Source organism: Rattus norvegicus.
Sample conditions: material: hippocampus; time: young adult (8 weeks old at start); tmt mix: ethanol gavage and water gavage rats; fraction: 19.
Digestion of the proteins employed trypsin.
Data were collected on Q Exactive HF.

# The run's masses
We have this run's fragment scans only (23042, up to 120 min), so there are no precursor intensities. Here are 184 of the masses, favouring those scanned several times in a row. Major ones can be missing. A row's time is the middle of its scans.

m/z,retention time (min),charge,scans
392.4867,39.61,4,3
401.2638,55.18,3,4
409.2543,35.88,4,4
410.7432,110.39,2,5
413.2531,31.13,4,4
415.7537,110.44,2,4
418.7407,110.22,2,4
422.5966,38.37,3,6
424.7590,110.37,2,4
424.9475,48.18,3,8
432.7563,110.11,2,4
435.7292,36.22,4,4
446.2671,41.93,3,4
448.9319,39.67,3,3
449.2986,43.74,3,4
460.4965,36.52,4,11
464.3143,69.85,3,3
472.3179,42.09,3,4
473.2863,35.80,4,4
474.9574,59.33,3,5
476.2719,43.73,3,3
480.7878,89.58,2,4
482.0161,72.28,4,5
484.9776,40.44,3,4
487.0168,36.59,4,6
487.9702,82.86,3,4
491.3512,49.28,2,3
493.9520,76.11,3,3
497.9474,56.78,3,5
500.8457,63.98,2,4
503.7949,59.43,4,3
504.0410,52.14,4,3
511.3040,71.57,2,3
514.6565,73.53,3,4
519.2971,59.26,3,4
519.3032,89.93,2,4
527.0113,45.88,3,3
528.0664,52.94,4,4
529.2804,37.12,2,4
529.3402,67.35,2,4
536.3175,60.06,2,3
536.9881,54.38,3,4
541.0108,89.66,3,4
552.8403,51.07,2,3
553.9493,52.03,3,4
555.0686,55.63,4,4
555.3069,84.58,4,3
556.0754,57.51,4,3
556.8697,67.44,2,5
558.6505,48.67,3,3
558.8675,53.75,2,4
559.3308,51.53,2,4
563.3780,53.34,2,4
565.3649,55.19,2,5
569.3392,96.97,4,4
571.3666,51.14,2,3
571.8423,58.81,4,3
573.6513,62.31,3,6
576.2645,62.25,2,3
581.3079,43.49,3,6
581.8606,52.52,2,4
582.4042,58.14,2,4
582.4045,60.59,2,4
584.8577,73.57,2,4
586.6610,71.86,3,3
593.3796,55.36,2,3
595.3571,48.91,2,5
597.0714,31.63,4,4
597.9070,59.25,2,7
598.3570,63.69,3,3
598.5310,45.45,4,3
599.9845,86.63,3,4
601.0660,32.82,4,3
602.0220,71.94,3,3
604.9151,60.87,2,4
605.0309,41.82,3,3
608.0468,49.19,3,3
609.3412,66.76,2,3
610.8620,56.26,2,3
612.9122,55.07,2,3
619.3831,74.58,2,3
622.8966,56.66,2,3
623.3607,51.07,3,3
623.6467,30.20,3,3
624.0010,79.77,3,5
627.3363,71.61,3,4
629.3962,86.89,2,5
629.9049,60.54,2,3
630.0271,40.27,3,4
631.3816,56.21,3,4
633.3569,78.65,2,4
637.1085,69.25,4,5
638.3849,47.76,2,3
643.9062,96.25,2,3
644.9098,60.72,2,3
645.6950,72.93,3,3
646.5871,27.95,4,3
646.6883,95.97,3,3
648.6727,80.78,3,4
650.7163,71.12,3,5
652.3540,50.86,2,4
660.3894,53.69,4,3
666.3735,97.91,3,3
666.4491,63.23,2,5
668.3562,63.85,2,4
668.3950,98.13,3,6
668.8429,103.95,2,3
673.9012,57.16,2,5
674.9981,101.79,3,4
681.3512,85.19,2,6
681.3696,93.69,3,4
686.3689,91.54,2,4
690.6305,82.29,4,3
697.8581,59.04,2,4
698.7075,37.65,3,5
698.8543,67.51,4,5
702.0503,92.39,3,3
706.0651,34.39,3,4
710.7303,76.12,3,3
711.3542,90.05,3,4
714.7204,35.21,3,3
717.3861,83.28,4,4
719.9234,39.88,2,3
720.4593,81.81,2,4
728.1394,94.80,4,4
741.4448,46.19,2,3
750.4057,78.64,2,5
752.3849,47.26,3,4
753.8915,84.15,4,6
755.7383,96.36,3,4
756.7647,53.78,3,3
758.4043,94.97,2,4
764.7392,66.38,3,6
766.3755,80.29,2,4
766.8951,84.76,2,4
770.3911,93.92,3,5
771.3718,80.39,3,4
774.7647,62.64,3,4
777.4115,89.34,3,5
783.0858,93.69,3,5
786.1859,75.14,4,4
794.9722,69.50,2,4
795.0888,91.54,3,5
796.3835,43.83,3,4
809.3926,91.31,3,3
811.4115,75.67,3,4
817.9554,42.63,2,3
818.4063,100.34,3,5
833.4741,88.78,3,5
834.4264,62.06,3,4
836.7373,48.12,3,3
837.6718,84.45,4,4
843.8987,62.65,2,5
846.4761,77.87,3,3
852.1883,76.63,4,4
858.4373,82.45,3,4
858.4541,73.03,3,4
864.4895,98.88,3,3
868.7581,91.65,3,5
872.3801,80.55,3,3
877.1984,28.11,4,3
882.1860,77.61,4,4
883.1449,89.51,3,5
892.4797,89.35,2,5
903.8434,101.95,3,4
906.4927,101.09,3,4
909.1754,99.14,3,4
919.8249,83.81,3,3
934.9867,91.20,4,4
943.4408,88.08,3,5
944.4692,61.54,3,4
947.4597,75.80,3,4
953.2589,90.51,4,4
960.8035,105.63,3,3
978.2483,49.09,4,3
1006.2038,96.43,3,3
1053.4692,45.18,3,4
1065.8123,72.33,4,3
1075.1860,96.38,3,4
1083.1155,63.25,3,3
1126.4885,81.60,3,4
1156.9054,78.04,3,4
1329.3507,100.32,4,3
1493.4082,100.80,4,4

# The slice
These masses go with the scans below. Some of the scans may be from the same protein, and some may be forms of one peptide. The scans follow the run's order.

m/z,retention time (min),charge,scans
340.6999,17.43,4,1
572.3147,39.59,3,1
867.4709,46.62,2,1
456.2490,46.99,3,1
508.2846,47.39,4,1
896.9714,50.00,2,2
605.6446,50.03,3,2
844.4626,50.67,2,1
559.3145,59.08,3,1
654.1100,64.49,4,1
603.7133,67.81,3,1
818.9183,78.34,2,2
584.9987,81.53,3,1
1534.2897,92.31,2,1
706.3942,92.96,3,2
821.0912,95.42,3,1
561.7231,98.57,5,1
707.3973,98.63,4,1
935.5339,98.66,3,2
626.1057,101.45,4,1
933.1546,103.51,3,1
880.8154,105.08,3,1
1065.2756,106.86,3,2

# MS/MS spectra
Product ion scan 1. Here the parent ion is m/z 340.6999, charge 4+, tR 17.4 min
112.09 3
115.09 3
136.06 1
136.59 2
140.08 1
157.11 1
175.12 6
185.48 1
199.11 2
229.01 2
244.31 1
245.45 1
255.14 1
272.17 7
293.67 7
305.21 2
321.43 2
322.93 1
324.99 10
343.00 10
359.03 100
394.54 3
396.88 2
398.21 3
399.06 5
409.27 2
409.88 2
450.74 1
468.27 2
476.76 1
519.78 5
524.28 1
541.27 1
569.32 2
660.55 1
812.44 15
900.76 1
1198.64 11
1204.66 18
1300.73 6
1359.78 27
Peak assignments: no assignments
Interpretation: not identified

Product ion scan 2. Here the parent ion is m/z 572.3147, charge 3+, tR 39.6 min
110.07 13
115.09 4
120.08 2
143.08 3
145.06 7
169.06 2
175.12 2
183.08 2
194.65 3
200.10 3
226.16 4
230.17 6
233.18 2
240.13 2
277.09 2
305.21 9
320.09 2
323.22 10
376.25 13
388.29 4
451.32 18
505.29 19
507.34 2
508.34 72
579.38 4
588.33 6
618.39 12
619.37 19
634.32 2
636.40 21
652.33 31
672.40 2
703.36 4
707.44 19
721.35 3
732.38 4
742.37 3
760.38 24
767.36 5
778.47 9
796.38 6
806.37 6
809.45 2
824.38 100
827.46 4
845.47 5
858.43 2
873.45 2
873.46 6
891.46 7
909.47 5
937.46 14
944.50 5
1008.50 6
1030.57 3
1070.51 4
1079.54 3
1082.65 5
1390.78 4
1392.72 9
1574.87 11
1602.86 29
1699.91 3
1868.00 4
Peak assignments: y1 = 451.32 | y1++ = 226.16 | y2 = 508.34 | y3 = 636.40 | y4 = 707.44 | y5 = 778.47 | b1 = 376.25 | b2 = 505.29 | b3 = 652.33 | b4 = 767.36 | b5 = 824.38 | b6 = 937.46 | b7 = 1008.50 | b8 = 1079.54 | y3-H2O = 618.39 | y3-NH3 = 619.37 | b3-CH4SO = 588.33 | b3-H2O = 634.32 | b4-CH4SO = 703.36 | b5-CH4SO = 760.38 | b5-H2O = 806.37 | b6-CH4SO = 873.46 | b7-CH4SO = 944.50 | a5 = 796.38 | a6 = 909.47 | internal-AA-CO = 115.09 | internal-AA = 143.08 | internal-AQ = 200.10 | internal-EM(ox) = 277.09 | internal-M(ox)N(deam)G = 320.09 | whole tag = 305.21
Interpretation: (tmtpro)-AEM(ox)N(deam)GLAAQGK(tmtpro), 0.99

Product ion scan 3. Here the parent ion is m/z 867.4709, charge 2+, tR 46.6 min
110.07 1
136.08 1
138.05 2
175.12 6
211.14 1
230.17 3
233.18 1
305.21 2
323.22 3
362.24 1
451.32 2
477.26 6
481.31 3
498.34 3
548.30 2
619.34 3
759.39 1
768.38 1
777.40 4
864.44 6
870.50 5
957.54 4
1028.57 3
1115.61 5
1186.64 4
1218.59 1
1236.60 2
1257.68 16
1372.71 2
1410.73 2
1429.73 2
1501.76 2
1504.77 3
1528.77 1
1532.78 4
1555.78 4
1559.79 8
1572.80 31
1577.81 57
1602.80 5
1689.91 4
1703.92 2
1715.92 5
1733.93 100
Peak assignments: y1 = 175.12 | y4 = 498.34 | y8 = 870.50 | y9 = 957.54 | y10 = 1028.57 | y11 = 1115.61 | y12 = 1186.64 | y13 = 1257.68 | y14 = 1372.71 | b1 = 362.24 | b2 = 477.26 | b3 = 548.30 | b4 = 619.34 | b6 = 777.40 | b7 = 864.44 | b11 = 1236.60 | y4-NH3 = 481.31 | b6-H2O = 759.39 | b11-H2O = 1218.59 | precursor = 1733.93 | whole tag = 305.21
Interpretation: (tmtpro)-GDAASASPSSTPLIR, 0.99

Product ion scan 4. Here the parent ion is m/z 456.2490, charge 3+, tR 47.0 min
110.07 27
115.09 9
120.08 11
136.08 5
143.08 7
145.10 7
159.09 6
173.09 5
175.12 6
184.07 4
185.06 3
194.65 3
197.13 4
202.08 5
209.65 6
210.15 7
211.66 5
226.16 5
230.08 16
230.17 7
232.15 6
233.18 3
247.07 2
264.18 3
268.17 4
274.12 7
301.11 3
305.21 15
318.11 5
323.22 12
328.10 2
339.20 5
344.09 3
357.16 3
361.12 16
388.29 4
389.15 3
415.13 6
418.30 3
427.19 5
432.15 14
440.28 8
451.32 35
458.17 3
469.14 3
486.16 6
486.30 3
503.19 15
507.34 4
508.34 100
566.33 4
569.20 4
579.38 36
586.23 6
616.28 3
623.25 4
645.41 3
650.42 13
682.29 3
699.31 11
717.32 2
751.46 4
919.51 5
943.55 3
Peak assignments: y1 = 451.32 | y1++ = 226.16 | y2 = 508.34 | y3 = 579.38 | y4 = 650.42 | y5 = 751.46 | b2 = 230.08 | b3 = 361.12 | b4 = 432.15 | b5 = 503.19 | b6 = 616.28 | b7 = 717.32 | b3-NH3 = 344.09 | b4-NH3 = 415.13 | b5-NH3 = 486.16 | b7-H2O = 699.31 | a2 = 202.08 | internal-AA-CO = 115.09 | internal-AA = 143.08 | internal-TA-CO = 145.10 | internal-TA = 173.09 | internal-DM = 247.07 | internal-MAA = 274.12 | internal-DMA = 318.11 | internal-DMAA = 389.15 | whole tag = 305.21
Interpretation: NDMAALTAAGK(tmtpro), 0.99

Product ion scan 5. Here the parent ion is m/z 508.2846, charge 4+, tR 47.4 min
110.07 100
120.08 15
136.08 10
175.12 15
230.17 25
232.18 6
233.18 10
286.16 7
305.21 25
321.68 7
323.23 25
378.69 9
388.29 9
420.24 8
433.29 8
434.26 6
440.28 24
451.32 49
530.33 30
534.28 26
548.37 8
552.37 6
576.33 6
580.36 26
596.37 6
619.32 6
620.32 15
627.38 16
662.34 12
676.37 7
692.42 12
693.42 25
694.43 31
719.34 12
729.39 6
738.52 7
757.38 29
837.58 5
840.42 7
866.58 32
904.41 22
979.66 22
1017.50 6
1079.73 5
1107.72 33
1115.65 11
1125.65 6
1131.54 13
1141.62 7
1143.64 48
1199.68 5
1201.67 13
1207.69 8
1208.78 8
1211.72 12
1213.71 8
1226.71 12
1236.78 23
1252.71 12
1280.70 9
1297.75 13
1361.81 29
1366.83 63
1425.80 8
Peak assignments: y1 = 175.12 | y6 = 1125.65 | y7 = 1226.71 | y8 = 1297.75 | y10 = 1425.80 | b1 = 420.24 | b2 = 534.28 | b4 = 662.34 | immonium F = 120.08 | whole tag = 305.21
Interpretation: (tmtpro)-DNAGAATEEFIK(tmtpro)R, 0.90

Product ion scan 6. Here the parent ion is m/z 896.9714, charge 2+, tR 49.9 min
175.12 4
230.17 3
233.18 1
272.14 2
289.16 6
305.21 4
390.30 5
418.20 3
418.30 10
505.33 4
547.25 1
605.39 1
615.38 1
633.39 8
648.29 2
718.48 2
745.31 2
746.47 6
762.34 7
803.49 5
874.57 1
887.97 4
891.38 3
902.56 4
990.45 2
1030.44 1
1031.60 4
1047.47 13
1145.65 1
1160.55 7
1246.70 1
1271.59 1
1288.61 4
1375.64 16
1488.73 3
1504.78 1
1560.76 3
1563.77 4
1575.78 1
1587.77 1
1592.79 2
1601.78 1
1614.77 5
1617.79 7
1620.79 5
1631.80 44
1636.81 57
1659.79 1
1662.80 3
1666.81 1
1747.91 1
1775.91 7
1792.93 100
Peak assignments: y1 = 175.12 | y2 = 289.16 | y3 = 418.20 | y4 = 547.25 | y5 = 648.29 | y6 = 762.34 | y7 = 891.38 | y8 = 990.45 | y9 = 1047.47 | y10 = 1160.55 | y11 = 1288.61 | y12 = 1375.64 | b1 = 418.30 | b2 = 505.33 | b3 = 633.39 | b4 = 746.47 | b5 = 803.49 | b6 = 902.56 | b7 = 1031.60 | b8 = 1145.65 | b9 = 1246.70 | b11 = 1504.78 | y2-NH3 = 272.14 | y6-NH3 = 745.31 | y9-NH3 = 1030.44 | y11-NH3 = 1271.59 | b3-H2O = 615.38 | a1 = 390.30 | a3 = 605.39 | a4 = 718.48 | a6 = 874.57 | precursor-H2O++ = 887.97 | precursor = 1792.93 | whole tag = 305.21
Interpretation: (tmtpro)-LSQIGVENTEENR, 0.99

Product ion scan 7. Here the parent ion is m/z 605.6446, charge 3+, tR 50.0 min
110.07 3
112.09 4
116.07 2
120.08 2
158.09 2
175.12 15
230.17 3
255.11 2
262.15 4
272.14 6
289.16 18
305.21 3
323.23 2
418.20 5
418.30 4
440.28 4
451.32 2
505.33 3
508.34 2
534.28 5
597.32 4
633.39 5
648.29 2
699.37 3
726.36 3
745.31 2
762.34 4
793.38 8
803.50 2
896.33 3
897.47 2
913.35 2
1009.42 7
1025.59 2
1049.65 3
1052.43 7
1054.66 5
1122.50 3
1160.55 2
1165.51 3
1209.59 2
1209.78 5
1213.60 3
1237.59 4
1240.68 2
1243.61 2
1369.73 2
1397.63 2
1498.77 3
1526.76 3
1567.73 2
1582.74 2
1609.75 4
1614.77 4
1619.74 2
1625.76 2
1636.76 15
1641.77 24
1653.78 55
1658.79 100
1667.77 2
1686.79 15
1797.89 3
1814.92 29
Relative to scan 6, the neutral mass is about 21.98 Da heavier. Recurring here: that scan's b2, b3, b5, y1, y2, y3, y5 and y6. Moved by the same mass: that scan's b11 to 1526.76, y12 to 1397.63.
Peak assignments: y1 = 175.12 | y2 = 289.16 | y3 = 418.20 | y5 = 648.29 | y6 = 762.34 | y12 = 1397.63 | b1 = 418.30 | b2 = 505.33 | b3 = 633.39 | b5 = 803.50 | b11 = 1526.76 | y1-NH3 = 158.09 | y2-NH3 = 272.14 | y6-NH3 = 745.31 | y7-NH3 = 896.33 | y9-NH3 = 1052.43 | y10-NH3 = 1165.51 | a11 = 1498.77 | precursor = 1814.92 | immonium R-NH3 = 112.09 | whole tag = 305.21
Interpretation: (tmtpro)-LSQIGVENTEENR, carrying a sodium ion in place of a proton (+21.982 Da) at an undetermined site, 0.90

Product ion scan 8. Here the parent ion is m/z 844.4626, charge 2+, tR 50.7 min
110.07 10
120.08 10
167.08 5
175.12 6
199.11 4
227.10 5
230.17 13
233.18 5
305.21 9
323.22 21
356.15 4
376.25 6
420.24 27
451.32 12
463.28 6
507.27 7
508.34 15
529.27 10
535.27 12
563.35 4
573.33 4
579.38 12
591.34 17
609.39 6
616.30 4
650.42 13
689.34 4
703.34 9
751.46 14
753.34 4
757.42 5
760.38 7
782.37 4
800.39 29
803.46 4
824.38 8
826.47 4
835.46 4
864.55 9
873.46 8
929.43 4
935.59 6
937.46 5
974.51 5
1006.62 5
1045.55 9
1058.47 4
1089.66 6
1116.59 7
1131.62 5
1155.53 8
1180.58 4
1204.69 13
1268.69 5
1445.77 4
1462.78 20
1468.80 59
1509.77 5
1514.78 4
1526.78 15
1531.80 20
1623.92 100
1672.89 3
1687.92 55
Compared with scan 4, the neutral mass is about 321.19 Da heavier. Shared peaks include scan 4's y1, y2, y3, y4 and y5. Moved by the same mass: that scan's b4 to 753.34, b5 to 824.38, b6 to 937.46.
Peak assignments: y1 = 451.32 | y2 = 508.34 | y3 = 579.38 | y4 = 650.42 | y5 = 751.46 | y6 = 864.55 | y7 = 935.59 | y8 = 1006.62 | y10 = 1268.69 | b1 = 420.24 | b2 = 535.27 | b4 = 753.34 | b5 = 824.38 | b6 = 937.46 | b9 = 1180.58 | y9-CH4SO = 1089.66 | y10-CH4SO = 1204.69 | b4-CH4SO = 689.34 | b5-CH4SO = 760.38 | b6-CH4SO = 873.46 | b7-CH4SO = 974.51 | b8-CH4SO = 1045.55 | b9-CH4SO = 1116.59 | a2 = 507.27 | precursor-H2O++ = 835.46 | precursor = 1687.92 | whole tag = 305.21
Interpretation: (tmtpro)-N(deam)DM(ox)AALTAAGK(tmtpro), 0.99

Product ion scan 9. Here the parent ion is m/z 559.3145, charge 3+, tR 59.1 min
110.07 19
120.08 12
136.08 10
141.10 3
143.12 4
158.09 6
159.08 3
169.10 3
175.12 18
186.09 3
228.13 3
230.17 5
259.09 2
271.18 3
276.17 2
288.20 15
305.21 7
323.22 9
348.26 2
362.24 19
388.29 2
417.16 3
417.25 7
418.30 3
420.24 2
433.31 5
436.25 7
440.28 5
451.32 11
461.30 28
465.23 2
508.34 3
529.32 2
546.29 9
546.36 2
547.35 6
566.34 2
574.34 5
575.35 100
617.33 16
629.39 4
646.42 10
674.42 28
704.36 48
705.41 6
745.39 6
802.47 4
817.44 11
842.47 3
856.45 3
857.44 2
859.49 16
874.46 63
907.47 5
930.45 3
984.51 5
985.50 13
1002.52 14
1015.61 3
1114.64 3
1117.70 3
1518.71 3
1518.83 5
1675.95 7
Peak assignments: y1 = 175.12 | y2 = 288.20 | y3 = 417.25 | y4 = 546.29 | y5 = 617.33 | y6 = 704.36 | y7 = 817.44 | y8 = 874.46 | y9 = 1002.52 | b1 = 362.24 | b2 = 461.30 | b3 = 575.35 | b4 = 674.42 | b5 = 802.47 | b6 = 859.49 | y1-NH3 = 158.09 | y2-NH3 = 271.18 | y8-H2O = 856.45 | y8-NH3 = 857.44 | y9-H2O = 984.51 | y9-NH3 = 985.50 | b6-NH3 = 842.47 | a2 = 433.31 | a3 = 547.35 | a4 = 646.42 | internal-SA = 159.08 | internal-QG = 186.09 | internal-VQ = 228.13 | internal-EE = 259.09 | internal-SAEE = 417.16 | whole tag = 305.21
Interpretation: (tmtpro)-GVNVQGLSAEEIR, 0.99

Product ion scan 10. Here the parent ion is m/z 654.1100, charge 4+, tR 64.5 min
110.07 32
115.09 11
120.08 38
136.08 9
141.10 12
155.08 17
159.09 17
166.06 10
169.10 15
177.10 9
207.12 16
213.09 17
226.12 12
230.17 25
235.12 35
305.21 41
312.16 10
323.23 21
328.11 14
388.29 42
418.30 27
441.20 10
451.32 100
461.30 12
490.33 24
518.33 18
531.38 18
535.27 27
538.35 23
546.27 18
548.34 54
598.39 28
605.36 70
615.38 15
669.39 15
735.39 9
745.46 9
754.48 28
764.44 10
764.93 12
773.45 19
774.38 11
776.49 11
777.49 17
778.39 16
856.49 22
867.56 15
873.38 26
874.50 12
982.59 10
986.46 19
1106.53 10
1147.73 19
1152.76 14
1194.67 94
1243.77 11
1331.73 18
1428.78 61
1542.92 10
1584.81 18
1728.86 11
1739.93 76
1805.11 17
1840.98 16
Peak assignments: y1 = 451.32 | y2 = 598.39 | y4 = 754.48 | y5 = 867.56 | y6 = 982.59 | y8 = 1194.67 | y9 = 1331.73 | y10 = 1428.78 | y13 = 1739.93 | y14 = 1840.98 | b2 = 548.34 | b3 = 605.36 | b5 = 773.45 | b6 = 874.50 | b6-H2O = 856.49 | b14-H2O = 1728.86 | a5 = 745.46 | internal-PA-CO = 141.10 | internal-GP = 155.08 | internal-PA = 169.10 | internal-PH-CO = 207.12 | internal-PD = 213.09 | internal-GPA = 226.12 | internal-PH = 235.12 | internal-PDV = 312.16 | internal-PDD = 328.11 | internal-PDDL = 441.20 | internal-K(tmtpro)G = 490.33 | internal-PDVPH = 546.27 | immonium H = 110.07 | immonium F = 120.08 | whole tag = 305.21
Interpretation: DK(tmtpro)GPATPDVPHPDDLVGFK(tmtpro), 0.99

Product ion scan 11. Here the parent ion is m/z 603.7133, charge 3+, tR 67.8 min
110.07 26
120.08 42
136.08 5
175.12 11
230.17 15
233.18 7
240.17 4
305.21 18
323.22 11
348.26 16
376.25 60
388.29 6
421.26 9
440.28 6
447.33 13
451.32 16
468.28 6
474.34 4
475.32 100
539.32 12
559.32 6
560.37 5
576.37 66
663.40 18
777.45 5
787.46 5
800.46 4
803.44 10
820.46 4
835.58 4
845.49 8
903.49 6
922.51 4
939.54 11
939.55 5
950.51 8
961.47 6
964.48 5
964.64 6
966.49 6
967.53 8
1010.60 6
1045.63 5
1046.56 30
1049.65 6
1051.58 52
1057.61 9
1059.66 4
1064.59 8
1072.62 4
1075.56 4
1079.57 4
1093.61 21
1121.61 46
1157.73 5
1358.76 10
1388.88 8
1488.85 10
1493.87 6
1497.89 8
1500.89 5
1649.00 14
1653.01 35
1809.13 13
Peak assignments: no assignments
Interpretation: unassigned

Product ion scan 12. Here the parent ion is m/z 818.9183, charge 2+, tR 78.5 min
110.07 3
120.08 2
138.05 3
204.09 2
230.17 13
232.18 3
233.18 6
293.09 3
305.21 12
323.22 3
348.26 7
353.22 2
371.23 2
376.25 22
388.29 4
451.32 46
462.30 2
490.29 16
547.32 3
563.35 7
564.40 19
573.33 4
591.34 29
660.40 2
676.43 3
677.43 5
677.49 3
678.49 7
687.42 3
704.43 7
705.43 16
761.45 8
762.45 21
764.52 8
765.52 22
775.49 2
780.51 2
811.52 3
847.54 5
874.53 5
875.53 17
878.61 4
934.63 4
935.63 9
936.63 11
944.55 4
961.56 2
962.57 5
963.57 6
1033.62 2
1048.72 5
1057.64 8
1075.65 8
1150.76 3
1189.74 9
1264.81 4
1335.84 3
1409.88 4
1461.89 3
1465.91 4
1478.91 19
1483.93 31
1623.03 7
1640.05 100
Peak assignments: no assignments
Interpretation: not identified

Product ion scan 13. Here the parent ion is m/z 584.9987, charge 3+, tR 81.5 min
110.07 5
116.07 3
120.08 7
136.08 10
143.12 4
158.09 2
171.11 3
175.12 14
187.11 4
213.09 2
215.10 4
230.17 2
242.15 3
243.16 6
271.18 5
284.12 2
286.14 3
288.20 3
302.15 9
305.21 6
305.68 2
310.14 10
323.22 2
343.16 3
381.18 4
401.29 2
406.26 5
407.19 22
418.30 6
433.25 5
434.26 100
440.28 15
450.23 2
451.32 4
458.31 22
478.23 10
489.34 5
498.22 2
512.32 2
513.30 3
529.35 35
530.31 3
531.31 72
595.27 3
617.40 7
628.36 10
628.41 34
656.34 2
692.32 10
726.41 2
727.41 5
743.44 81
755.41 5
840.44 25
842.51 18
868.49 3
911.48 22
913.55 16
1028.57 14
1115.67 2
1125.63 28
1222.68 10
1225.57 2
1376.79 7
Peak assignments: y1 = 175.12 | y2 = 288.20 | y3 = 401.29 | y4 = 458.31 | y5 = 529.35 | y6 = 628.41 | y7 = 743.44 | y8 = 842.51 | y9 = 913.55 | y10 = 1028.57 | y11 = 1125.63 | y12 = 1222.68 | b1 = 434.26 | b2 = 531.31 | b3 = 628.36 | b5 = 840.44 | b6 = 911.48 | y1-NH3 = 158.09 | y2-NH3 = 271.18 | y5-NH3 = 512.32 | y7-NH3 = 726.41 | b2-H2O = 513.30 | a1 = 406.26 | internal-AV-CO = 143.12 | internal-AV = 171.11 | internal-VD-CO = 187.11 | internal-PD = 213.09 | internal-VD = 215.10 | internal-AGL = 242.15 | internal-PDA = 284.12 | internal-DAV = 286.14 | internal-PPD = 310.14 | internal-DVAG = 343.16 | internal-PPDA = 381.18 | internal-PPPD = 407.19 | internal-PPPDA = 478.23 | internal-PDAVD = 498.22 | internal-PPDAVD = 595.27 | whole tag = 305.21
Interpretation: (tmtpro)-EPPPDAVDVAGLLR, 0.99

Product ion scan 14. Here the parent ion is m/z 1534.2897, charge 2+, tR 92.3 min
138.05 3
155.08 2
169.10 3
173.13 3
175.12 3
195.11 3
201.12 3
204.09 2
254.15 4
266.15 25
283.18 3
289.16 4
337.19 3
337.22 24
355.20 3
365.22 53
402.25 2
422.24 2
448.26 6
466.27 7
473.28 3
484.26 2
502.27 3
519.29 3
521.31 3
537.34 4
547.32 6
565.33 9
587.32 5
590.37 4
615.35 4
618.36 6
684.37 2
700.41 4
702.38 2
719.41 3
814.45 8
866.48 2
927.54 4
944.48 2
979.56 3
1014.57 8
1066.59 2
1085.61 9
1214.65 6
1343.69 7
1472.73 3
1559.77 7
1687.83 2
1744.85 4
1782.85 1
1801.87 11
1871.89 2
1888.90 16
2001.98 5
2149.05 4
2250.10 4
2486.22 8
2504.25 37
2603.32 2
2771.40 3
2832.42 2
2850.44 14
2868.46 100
Peak assignments: y1 = 175.12 | y2 = 289.16 | y3 = 402.25 | y4 = 473.28 | y5 = 587.32 | y6 = 700.41 | y7 = 814.45 | y8 = 927.54 | y9 = 1014.57 | y10 = 1085.61 | y11 = 1214.65 | y12 = 1343.69 | y13 = 1472.73 | y14 = 1559.77 | y15 = 1687.83 | y16 = 1744.85 | y17 = 1801.87 | y18 = 1888.90 | y19 = 2001.98 | y20 = 2149.05 | y21 = 2250.10 | b2 = 201.12 | b5 = 466.27 | b6 = 565.33 | b8 = 719.41 | b11 = 1066.59 | y18-NH3 = 1871.89 | y24-NH3 = 2486.22 | y28-NH3 = 2850.44 | b5-H2O = 448.26 | b6-H2O = 547.32 | a2 = 173.13 | a6 = 537.34 | internal-VPG = 254.15 | internal-PPA = 266.15 | internal-PGVT = 355.20 | internal-VPPA = 365.22 | internal-PAVPG = 422.24 | internal-PGVTF = 502.27 | internal-PPAVPG = 519.29 | internal-PAVPGV = 521.31 | internal-PGVTFL = 615.35
Interpretation: TVPPAVPGVTFLSGGQSEEEASLNLNAINR, 0.99

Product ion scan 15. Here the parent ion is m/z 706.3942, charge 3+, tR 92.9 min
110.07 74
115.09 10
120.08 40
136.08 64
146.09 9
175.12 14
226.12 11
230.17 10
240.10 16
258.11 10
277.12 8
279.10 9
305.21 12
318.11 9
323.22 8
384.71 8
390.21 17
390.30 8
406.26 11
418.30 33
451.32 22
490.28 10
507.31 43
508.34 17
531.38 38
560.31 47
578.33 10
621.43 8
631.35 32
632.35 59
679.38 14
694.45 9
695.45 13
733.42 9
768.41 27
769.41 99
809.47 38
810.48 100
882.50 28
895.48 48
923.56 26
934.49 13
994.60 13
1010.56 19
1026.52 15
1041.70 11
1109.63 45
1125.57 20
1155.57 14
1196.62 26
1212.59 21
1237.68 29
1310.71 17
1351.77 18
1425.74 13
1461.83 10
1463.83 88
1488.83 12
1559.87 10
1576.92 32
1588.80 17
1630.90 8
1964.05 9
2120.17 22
Peak assignments: y1 = 175.12 | y4 = 390.21 | y6 = 560.31 | y7 = 631.35 | y8 = 768.41 | y8++ = 384.71 | b1 = 418.30 | b2 = 531.38 | b3 = 694.45 | b4 = 809.47 | a1 = 390.30 | immonium H = 110.07 | immonium Y = 136.08 | whole tag = 305.21
Interpretation: (tmtpro)-LLYDLADQLHAAVGASR, 0.99

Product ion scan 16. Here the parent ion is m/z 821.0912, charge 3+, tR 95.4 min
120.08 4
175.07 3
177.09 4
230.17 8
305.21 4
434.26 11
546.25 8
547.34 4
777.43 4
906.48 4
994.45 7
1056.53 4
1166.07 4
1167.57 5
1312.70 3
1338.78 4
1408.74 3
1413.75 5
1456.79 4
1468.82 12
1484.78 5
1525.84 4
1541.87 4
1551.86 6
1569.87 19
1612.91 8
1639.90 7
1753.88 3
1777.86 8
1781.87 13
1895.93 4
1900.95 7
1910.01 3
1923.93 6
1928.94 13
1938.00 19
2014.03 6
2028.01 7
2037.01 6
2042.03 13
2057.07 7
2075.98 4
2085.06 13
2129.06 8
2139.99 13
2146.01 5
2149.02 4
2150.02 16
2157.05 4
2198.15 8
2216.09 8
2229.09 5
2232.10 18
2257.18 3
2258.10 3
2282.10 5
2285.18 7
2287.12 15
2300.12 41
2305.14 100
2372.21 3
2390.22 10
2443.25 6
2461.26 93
Peak assignments: y2 = 177.09 | y9 = 994.45 | y15 = 2028.01 | b1 = 434.26 | b2 = 547.34 | b4 = 777.43 | b5 = 906.48 | b6 = 1338.78 | b9 = 1639.90 | b11 = 1938.00 | b12 = 2085.06 | b13 = 2198.15 | b14 = 2285.18 | b15 = 2372.21 | a11 = 1910.01 | a12 = 2057.07 | a14 = 2257.18 | precursor = 2461.26 | immonium F = 120.08 | whole tag = 305.21
Interpretation: (tmtpro)-ELTEEK(tmtpro)ETAFEFLSSA + a sodium ion in place of a proton (+21.982 Da) (site open), 0.90

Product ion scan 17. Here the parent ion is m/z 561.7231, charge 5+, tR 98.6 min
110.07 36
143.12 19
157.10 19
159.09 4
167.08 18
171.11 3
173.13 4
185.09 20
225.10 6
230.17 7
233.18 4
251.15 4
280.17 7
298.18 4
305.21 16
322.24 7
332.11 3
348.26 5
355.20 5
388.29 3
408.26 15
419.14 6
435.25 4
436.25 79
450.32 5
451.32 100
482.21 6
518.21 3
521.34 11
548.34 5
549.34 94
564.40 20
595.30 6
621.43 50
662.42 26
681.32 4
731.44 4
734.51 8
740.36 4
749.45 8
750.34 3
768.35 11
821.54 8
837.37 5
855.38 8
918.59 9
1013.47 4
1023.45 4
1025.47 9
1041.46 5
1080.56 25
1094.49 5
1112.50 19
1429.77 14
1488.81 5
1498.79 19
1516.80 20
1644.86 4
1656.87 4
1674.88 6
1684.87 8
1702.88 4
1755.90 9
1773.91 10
Peak assignments: y1 = 451.32 | y2 = 564.40 | y3 = 621.43 | y4 = 734.51 | y5 = 821.54 | y6 = 918.59 | b1 = 436.25 | b2 = 549.34 | b3 = 662.42 | b4 = 749.45 | b7 = 1080.56 | b10 = 1429.77 | b11 = 1516.80 | b12 = 1702.88 | b13 = 1773.91 | b4-H2O = 731.44 | b11-H2O = 1498.79 | b12-H2O = 1684.87 | b13-H2O = 1755.90 | a1 = 408.26 | a2 = 521.34 | a11 = 1488.81 | a12 = 1674.88 | internal-LG-CO = 143.12 | internal-PS-CO = 157.10 | internal-PS-H2O = 167.08 | internal-LG = 171.11 | internal-PS = 185.09 | internal-HS = 225.10 | internal-LH = 251.15 | internal-IPS-H2O = 280.17 | internal-IPS = 298.18 | internal-SED = 332.11 | internal-PSLG = 355.20 | internal-SSED = 419.14 | internal-HSWA = 482.21 | immonium H = 110.07 | immonium W = 159.09 | whole tag = 305.21
Interpretation: (tmtpro)-MLISSEDVLHSWAIPSLGLK(tmtpro), 0.99

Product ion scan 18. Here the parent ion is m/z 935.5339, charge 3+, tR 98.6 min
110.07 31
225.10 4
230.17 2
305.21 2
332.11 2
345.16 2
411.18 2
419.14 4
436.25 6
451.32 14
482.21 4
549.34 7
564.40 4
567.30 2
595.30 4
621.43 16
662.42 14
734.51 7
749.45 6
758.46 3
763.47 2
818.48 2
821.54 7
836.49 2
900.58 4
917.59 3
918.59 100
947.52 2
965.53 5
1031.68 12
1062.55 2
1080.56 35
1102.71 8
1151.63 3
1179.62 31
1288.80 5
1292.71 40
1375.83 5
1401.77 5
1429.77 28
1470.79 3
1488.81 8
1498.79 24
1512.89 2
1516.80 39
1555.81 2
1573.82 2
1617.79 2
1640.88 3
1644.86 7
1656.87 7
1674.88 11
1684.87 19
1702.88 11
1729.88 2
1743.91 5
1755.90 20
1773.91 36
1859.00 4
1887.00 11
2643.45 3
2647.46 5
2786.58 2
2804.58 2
The same neutral mass as scan 17, at another charge and at about the same time. Recurring here: scan 17's b12, b13, y1, y2, y3, y4, y5 and y6.
Peak assignments: y1 = 451.32 | y2 = 564.40 | y3 = 621.43 | y4 = 734.51 | y5 = 821.54 | y6 = 918.59 | y7 = 1031.68 | y8 = 1102.71 | y9 = 1288.80 | y10 = 1375.83 | y11 = 1512.89 | b1 = 436.25 | b2 = 549.34 | b3 = 662.42 | b4 = 749.45 | b5 = 836.49 | b6 = 965.53 | b7 = 1080.56 | b8 = 1179.62 | b9 = 1292.71 | b10 = 1429.77 | b11 = 1516.80 | b12 = 1702.88 | b13 = 1773.91 | b14 = 1887.00 | y6-H2O = 900.58 | b5-H2O = 818.48 | b6-H2O = 947.52 | b7-H2O = 1062.55 | b11-H2O = 1498.79 | b12-H2O = 1684.87 | b13-H2O = 1755.90 | a8 = 1151.63 | a10 = 1401.77 | a11 = 1488.81 | a12 = 1674.88 | a14 = 1859.00 | precursor = 2804.58 | internal-HS = 225.10 | internal-SED = 332.11 | internal-SWA = 345.16 | internal-HSW = 411.18 | internal-SSED = 419.14 | internal-HSWA = 482.21 | immonium H = 110.07 | whole tag = 305.21
Interpretation: (tmtpro)-MLISSEDVLHSWAIPSLGLK(tmtpro), 0.99

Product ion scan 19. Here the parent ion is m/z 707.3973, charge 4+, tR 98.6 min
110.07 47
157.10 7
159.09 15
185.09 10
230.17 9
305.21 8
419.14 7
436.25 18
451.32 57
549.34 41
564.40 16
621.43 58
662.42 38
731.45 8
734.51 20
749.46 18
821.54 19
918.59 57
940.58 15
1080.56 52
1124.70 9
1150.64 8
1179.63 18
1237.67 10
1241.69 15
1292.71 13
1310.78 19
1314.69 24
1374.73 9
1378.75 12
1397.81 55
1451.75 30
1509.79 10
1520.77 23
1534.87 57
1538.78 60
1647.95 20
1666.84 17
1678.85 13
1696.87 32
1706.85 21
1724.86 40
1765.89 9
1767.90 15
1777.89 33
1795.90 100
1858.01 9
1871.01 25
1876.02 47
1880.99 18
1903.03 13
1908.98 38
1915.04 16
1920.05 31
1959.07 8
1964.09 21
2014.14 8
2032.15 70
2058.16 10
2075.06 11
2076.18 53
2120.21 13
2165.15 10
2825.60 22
Peak assignments: no assignments
Interpretation: none found

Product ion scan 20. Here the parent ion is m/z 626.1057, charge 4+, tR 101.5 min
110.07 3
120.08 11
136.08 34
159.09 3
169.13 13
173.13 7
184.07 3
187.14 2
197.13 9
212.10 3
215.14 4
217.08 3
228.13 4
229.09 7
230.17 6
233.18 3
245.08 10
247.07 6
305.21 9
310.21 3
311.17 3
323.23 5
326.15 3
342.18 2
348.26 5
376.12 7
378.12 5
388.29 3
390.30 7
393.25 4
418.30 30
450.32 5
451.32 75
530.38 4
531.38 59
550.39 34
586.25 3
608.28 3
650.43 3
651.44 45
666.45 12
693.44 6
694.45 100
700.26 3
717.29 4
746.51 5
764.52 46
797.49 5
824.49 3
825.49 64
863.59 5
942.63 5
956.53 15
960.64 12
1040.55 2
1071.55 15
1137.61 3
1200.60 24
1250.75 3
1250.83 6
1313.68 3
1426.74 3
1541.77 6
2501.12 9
Peak assignments: y1 = 451.32 | y2 = 550.39 | y3 = 651.44 | y4 = 764.52 | y5 = 863.59 | y6 = 960.64 | b1 = 418.30 | b2 = 531.38 | b3 = 694.45 | b4 = 825.49 | b5 = 956.53 | b6 = 1071.55 | b7 = 1200.60 | b8 = 1313.68 | b10 = 1541.77 | y4-H2O = 746.51 | y6-H2O = 942.63 | a1 = 390.30 | a3 = 666.45 | a4 = 797.49 | internal-PV-CO = 169.13 | internal-LT-CO = 187.14 | internal-PV = 197.13 | internal-NP = 212.10 | internal-LT = 215.14 | internal-DE-CO = 217.08 | internal-IN = 228.13 | internal-NN = 229.09 | internal-DE = 245.08 | internal-MD = 247.07 | internal-PVL = 310.21 | internal-NPV = 311.17 | internal-NNP = 326.15 | internal-INN = 342.18 | internal-MDE = 376.12 | internal-MMD = 378.12 | immonium Y = 136.08 | whole tag = 305.21
Interpretation: (tmtpro)-ILYMMDEINNPVLTVK(tmtpro), 0.99

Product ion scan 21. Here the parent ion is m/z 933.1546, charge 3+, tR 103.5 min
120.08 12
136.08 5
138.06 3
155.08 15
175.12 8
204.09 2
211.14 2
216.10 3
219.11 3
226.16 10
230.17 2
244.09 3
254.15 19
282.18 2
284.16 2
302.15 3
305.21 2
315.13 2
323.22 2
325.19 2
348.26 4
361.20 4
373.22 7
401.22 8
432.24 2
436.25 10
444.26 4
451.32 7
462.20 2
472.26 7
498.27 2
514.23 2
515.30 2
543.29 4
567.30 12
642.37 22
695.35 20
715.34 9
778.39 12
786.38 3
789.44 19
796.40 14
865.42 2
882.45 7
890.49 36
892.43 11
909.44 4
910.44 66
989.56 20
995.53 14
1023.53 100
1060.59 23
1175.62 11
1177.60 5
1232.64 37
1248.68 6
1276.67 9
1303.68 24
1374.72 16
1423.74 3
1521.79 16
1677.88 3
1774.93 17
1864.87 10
Peak assignments: y1 = 175.12 | y2 = 361.20 | y3 = 432.24 | y5 = 642.37 | y6 = 789.44 | y7 = 890.49 | y8 = 989.56 | y9 = 1060.59 | y10 = 1175.62 | y11 = 1232.64 | y12 = 1303.68 | y13 = 1374.72 | y14 = 1521.79 | y16 = 1677.88 | y17 = 1774.93 | b1 = 436.25 | b2 = 567.30 | b3 = 695.35 | b4 = 796.40 | b5 = 910.44 | b6 = 1023.53 | b8 = 1177.60 | b9 = 1276.67 | b10 = 1423.74 | b4-H2O = 778.39 | b5-H2O = 892.43 | a5 = 882.45 | a6 = 995.53 | a9 = 1248.68 | internal-PG = 155.08 | internal-IP = 211.14 | internal-TN = 216.10 | internal-FA = 219.11 | internal-AGD = 244.09 | internal-PGV = 254.15 | internal-PLA = 282.18 | internal-AAGD = 315.13 | internal-NIP = 325.19 | internal-PGVF = 401.22 | internal-PGVFA = 472.26 | internal-PGVFAA = 543.29 | immonium F = 120.08 | whole tag = 305.21
Interpretation: (tmtpro)-MMQTNIPGVFAAGDAVTFPLAWR, 0.99

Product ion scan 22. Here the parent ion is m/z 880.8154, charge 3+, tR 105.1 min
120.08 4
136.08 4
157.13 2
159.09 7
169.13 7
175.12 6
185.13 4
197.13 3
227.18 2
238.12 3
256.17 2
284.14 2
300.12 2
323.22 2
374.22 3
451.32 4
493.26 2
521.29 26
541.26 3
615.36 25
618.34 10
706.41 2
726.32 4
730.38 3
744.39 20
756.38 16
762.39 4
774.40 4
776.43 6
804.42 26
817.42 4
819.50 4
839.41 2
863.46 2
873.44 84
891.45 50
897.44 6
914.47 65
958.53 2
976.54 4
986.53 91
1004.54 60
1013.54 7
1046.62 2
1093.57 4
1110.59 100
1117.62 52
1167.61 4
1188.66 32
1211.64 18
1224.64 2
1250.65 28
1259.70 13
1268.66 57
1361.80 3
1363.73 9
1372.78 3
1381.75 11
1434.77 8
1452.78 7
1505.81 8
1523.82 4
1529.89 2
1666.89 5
Peak assignments: y1 = 175.12 | y3 = 374.22 | y5 = 615.36 | y6 = 730.38 | y7 = 817.42 | y8 = 914.47 | y9 = 1013.54 | y10 = 1110.59 | y11 = 1211.64 | y12 = 1268.66 | y13 = 1381.75 | y14 = 1452.78 | y15 = 1523.82 | b2 = 521.29 | b3 = 618.34 | b4 = 804.42 | b5 = 891.45 | b6 = 1004.54 | b7 = 1117.62 | b8 = 1188.66 | b9 = 1259.70 | b10 = 1372.78 | y8-NH3 = 897.44 | y10-NH3 = 1093.57 | y12-H2O = 1250.65 | y13-H2O = 1363.73 | y14-H2O = 1434.77 | y15-H2O = 1505.81 | b5-H2O = 873.44 | b6-H2O = 986.53 | a4 = 776.43 | a5 = 863.46 | a6 = 976.54 | internal-LA-CO = 157.13 | internal-PV-CO = 169.13 | internal-LA = 185.13 | internal-PV = 197.13 | internal-LL = 227.18 | internal-LAA = 256.17 | internal-PW = 284.14 | internal-PSD = 300.12 | internal-PSDLQ = 541.26 | immonium W = 159.09
Interpretation: (tmtpro)-TDPWSLLAALGTPVPSDLQAQR, 0.99

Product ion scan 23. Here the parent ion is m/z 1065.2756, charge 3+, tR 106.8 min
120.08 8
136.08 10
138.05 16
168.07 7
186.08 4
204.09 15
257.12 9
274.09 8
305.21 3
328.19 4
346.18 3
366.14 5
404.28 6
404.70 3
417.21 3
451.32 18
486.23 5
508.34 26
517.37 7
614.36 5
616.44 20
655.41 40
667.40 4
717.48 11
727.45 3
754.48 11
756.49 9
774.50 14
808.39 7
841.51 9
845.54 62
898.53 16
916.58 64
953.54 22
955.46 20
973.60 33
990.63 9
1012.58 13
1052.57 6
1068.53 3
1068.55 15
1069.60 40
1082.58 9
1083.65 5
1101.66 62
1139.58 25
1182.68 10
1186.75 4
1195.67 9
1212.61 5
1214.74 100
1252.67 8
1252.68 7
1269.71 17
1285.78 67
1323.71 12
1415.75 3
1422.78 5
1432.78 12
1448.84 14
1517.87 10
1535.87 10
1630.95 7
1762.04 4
Peak assignments: y1 = 451.32 | y2 = 508.34 | y3 = 655.41 | y4 = 754.48 | y5 = 841.51 | y6 = 898.53 | y7 = 1012.58 | y8 = 1069.60 | y9 = 1182.68 | y10 = 1269.71 | y11 = 1432.78 | b1 = 404.28 | b2 = 517.37 | b3 = 616.44 | b4 = 717.48 | b5 = 774.50 | b6 = 845.54 | b7 = 916.58 | b8 = 973.60 | b9 = 1101.66 | b10 = 1214.74 | b11 = 1285.78 | b12 = 1448.84 | b13 = 1535.87 | b15 = 1762.04 | y8-NH3 = 1052.57 | y10-NH3 = 1252.68 | y11-NH3 = 1415.75 | b5-H2O = 756.49 | b9-H2O = 1083.65 | b13-H2O = 1517.87 | b14-H2O = 1630.95 | a10 = 1186.75 | internal-AGQ = 257.12 | immonium F = 120.08 | immonium Y = 136.08 | whole tag = 305.21
Interpretation: (tmtpro)-VLVTGAAGQIAYSLLYSIGNGSVFGK(tmtpro), 0.99

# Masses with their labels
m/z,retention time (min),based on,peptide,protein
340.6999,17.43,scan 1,unknown,-
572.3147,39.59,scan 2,(tmtpro)-AEM(ox)N(deam)GLAAQGK(tmtpro),Aldoc
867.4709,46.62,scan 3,(tmtpro)-GDAASASPSSTPLIR,Skic2
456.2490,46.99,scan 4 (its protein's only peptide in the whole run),NDMAALTAAGK(tmtpro),Atp5f1c (rests on one peptide)
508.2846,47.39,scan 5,(tmtpro)-DNAGAATEEFIK(tmtpro)R,Aldoc
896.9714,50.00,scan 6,(tmtpro)-LSQIGVENTEENR,Aldoc
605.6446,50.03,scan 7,"(tmtpro)-LSQIGVENTEENR plus a sodium ion in place of a proton (+21.982 Da), site not determined",Aldoc
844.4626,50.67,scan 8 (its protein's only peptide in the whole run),(tmtpro)-N(deam)DM(ox)AALTAAGK(tmtpro),Atp5f1c (rests on one peptide)
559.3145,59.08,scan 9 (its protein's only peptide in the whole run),(tmtpro)-GVNVQGLSAEEIR,Nav3 (rests on one peptide)
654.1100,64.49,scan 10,DK(tmtpro)GPATPDVPHPDDLVGFK(tmtpro),Skic2
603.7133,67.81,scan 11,unknown,-
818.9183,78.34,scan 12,unknown,-
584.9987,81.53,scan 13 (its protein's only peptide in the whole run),(tmtpro)-EPPPDAVDVAGLLR,Mcat (rests on one peptide)
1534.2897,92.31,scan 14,TVPPAVPGVTFLSGGQSEEEASLNLNAINR,Aldoc
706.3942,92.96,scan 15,(tmtpro)-LLYDLADQLHAAVGASR,Etfa
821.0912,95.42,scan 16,"(tmtpro)-ELTEEK(tmtpro)ETAFEFLSSA, carrying a sodium ion in place of a proton (+21.982 Da) at an undetermined site",Mdh1
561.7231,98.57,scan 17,(tmtpro)-MLISSEDVLHSWAIPSLGLK(tmtpro),a variant or close relative of Mt-co2
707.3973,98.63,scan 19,unknown,-
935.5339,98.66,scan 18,(tmtpro)-MLISSEDVLHSWAIPSLGLK(tmtpro),a variant or close relative of Mt-co2
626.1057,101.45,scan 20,(tmtpro)-ILYMMDEINNPVLTVK(tmtpro),Mt-co2
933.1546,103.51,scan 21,(tmtpro)-MMQTNIPGVFAAGDAVTFPLAWR,Aifm3
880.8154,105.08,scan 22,(tmtpro)-TDPWSLLAALGTPVPSDLQAQR,Skic2
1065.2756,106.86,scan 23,(tmtpro)-VLVTGAAGQIAYSLLYSIGNGSVFGK(tmtpro),Mdh1

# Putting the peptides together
- Scans 2, 5, 6, 7 and 14: 4 peptides of Fructose-bisphosphate aldolase C (Aldoc, P09117). These scans cover residues 44-56, 260-289 and 319-342 of its 363 residues.
- Scans 3, 10 and 22: 3 peptides of SKI2 subunit of superkiller complex (Skic2, A0ABK0KVJ4). These scans cover residues 85-106, 236-250 and 885-903 of its 1244 residues.
- Scans 16 and 23: 2 peptides of Malate dehydrogenase, cytoplasmic (Mdh1, O88989). These scans cover residues 7-32 and 319-334 of its 334 residues.
- Scans 17, 18 and 20: 2 peptides of Cytochrome c oxidase subunit 2 (Mt-co2, P00406) or of its close relatives.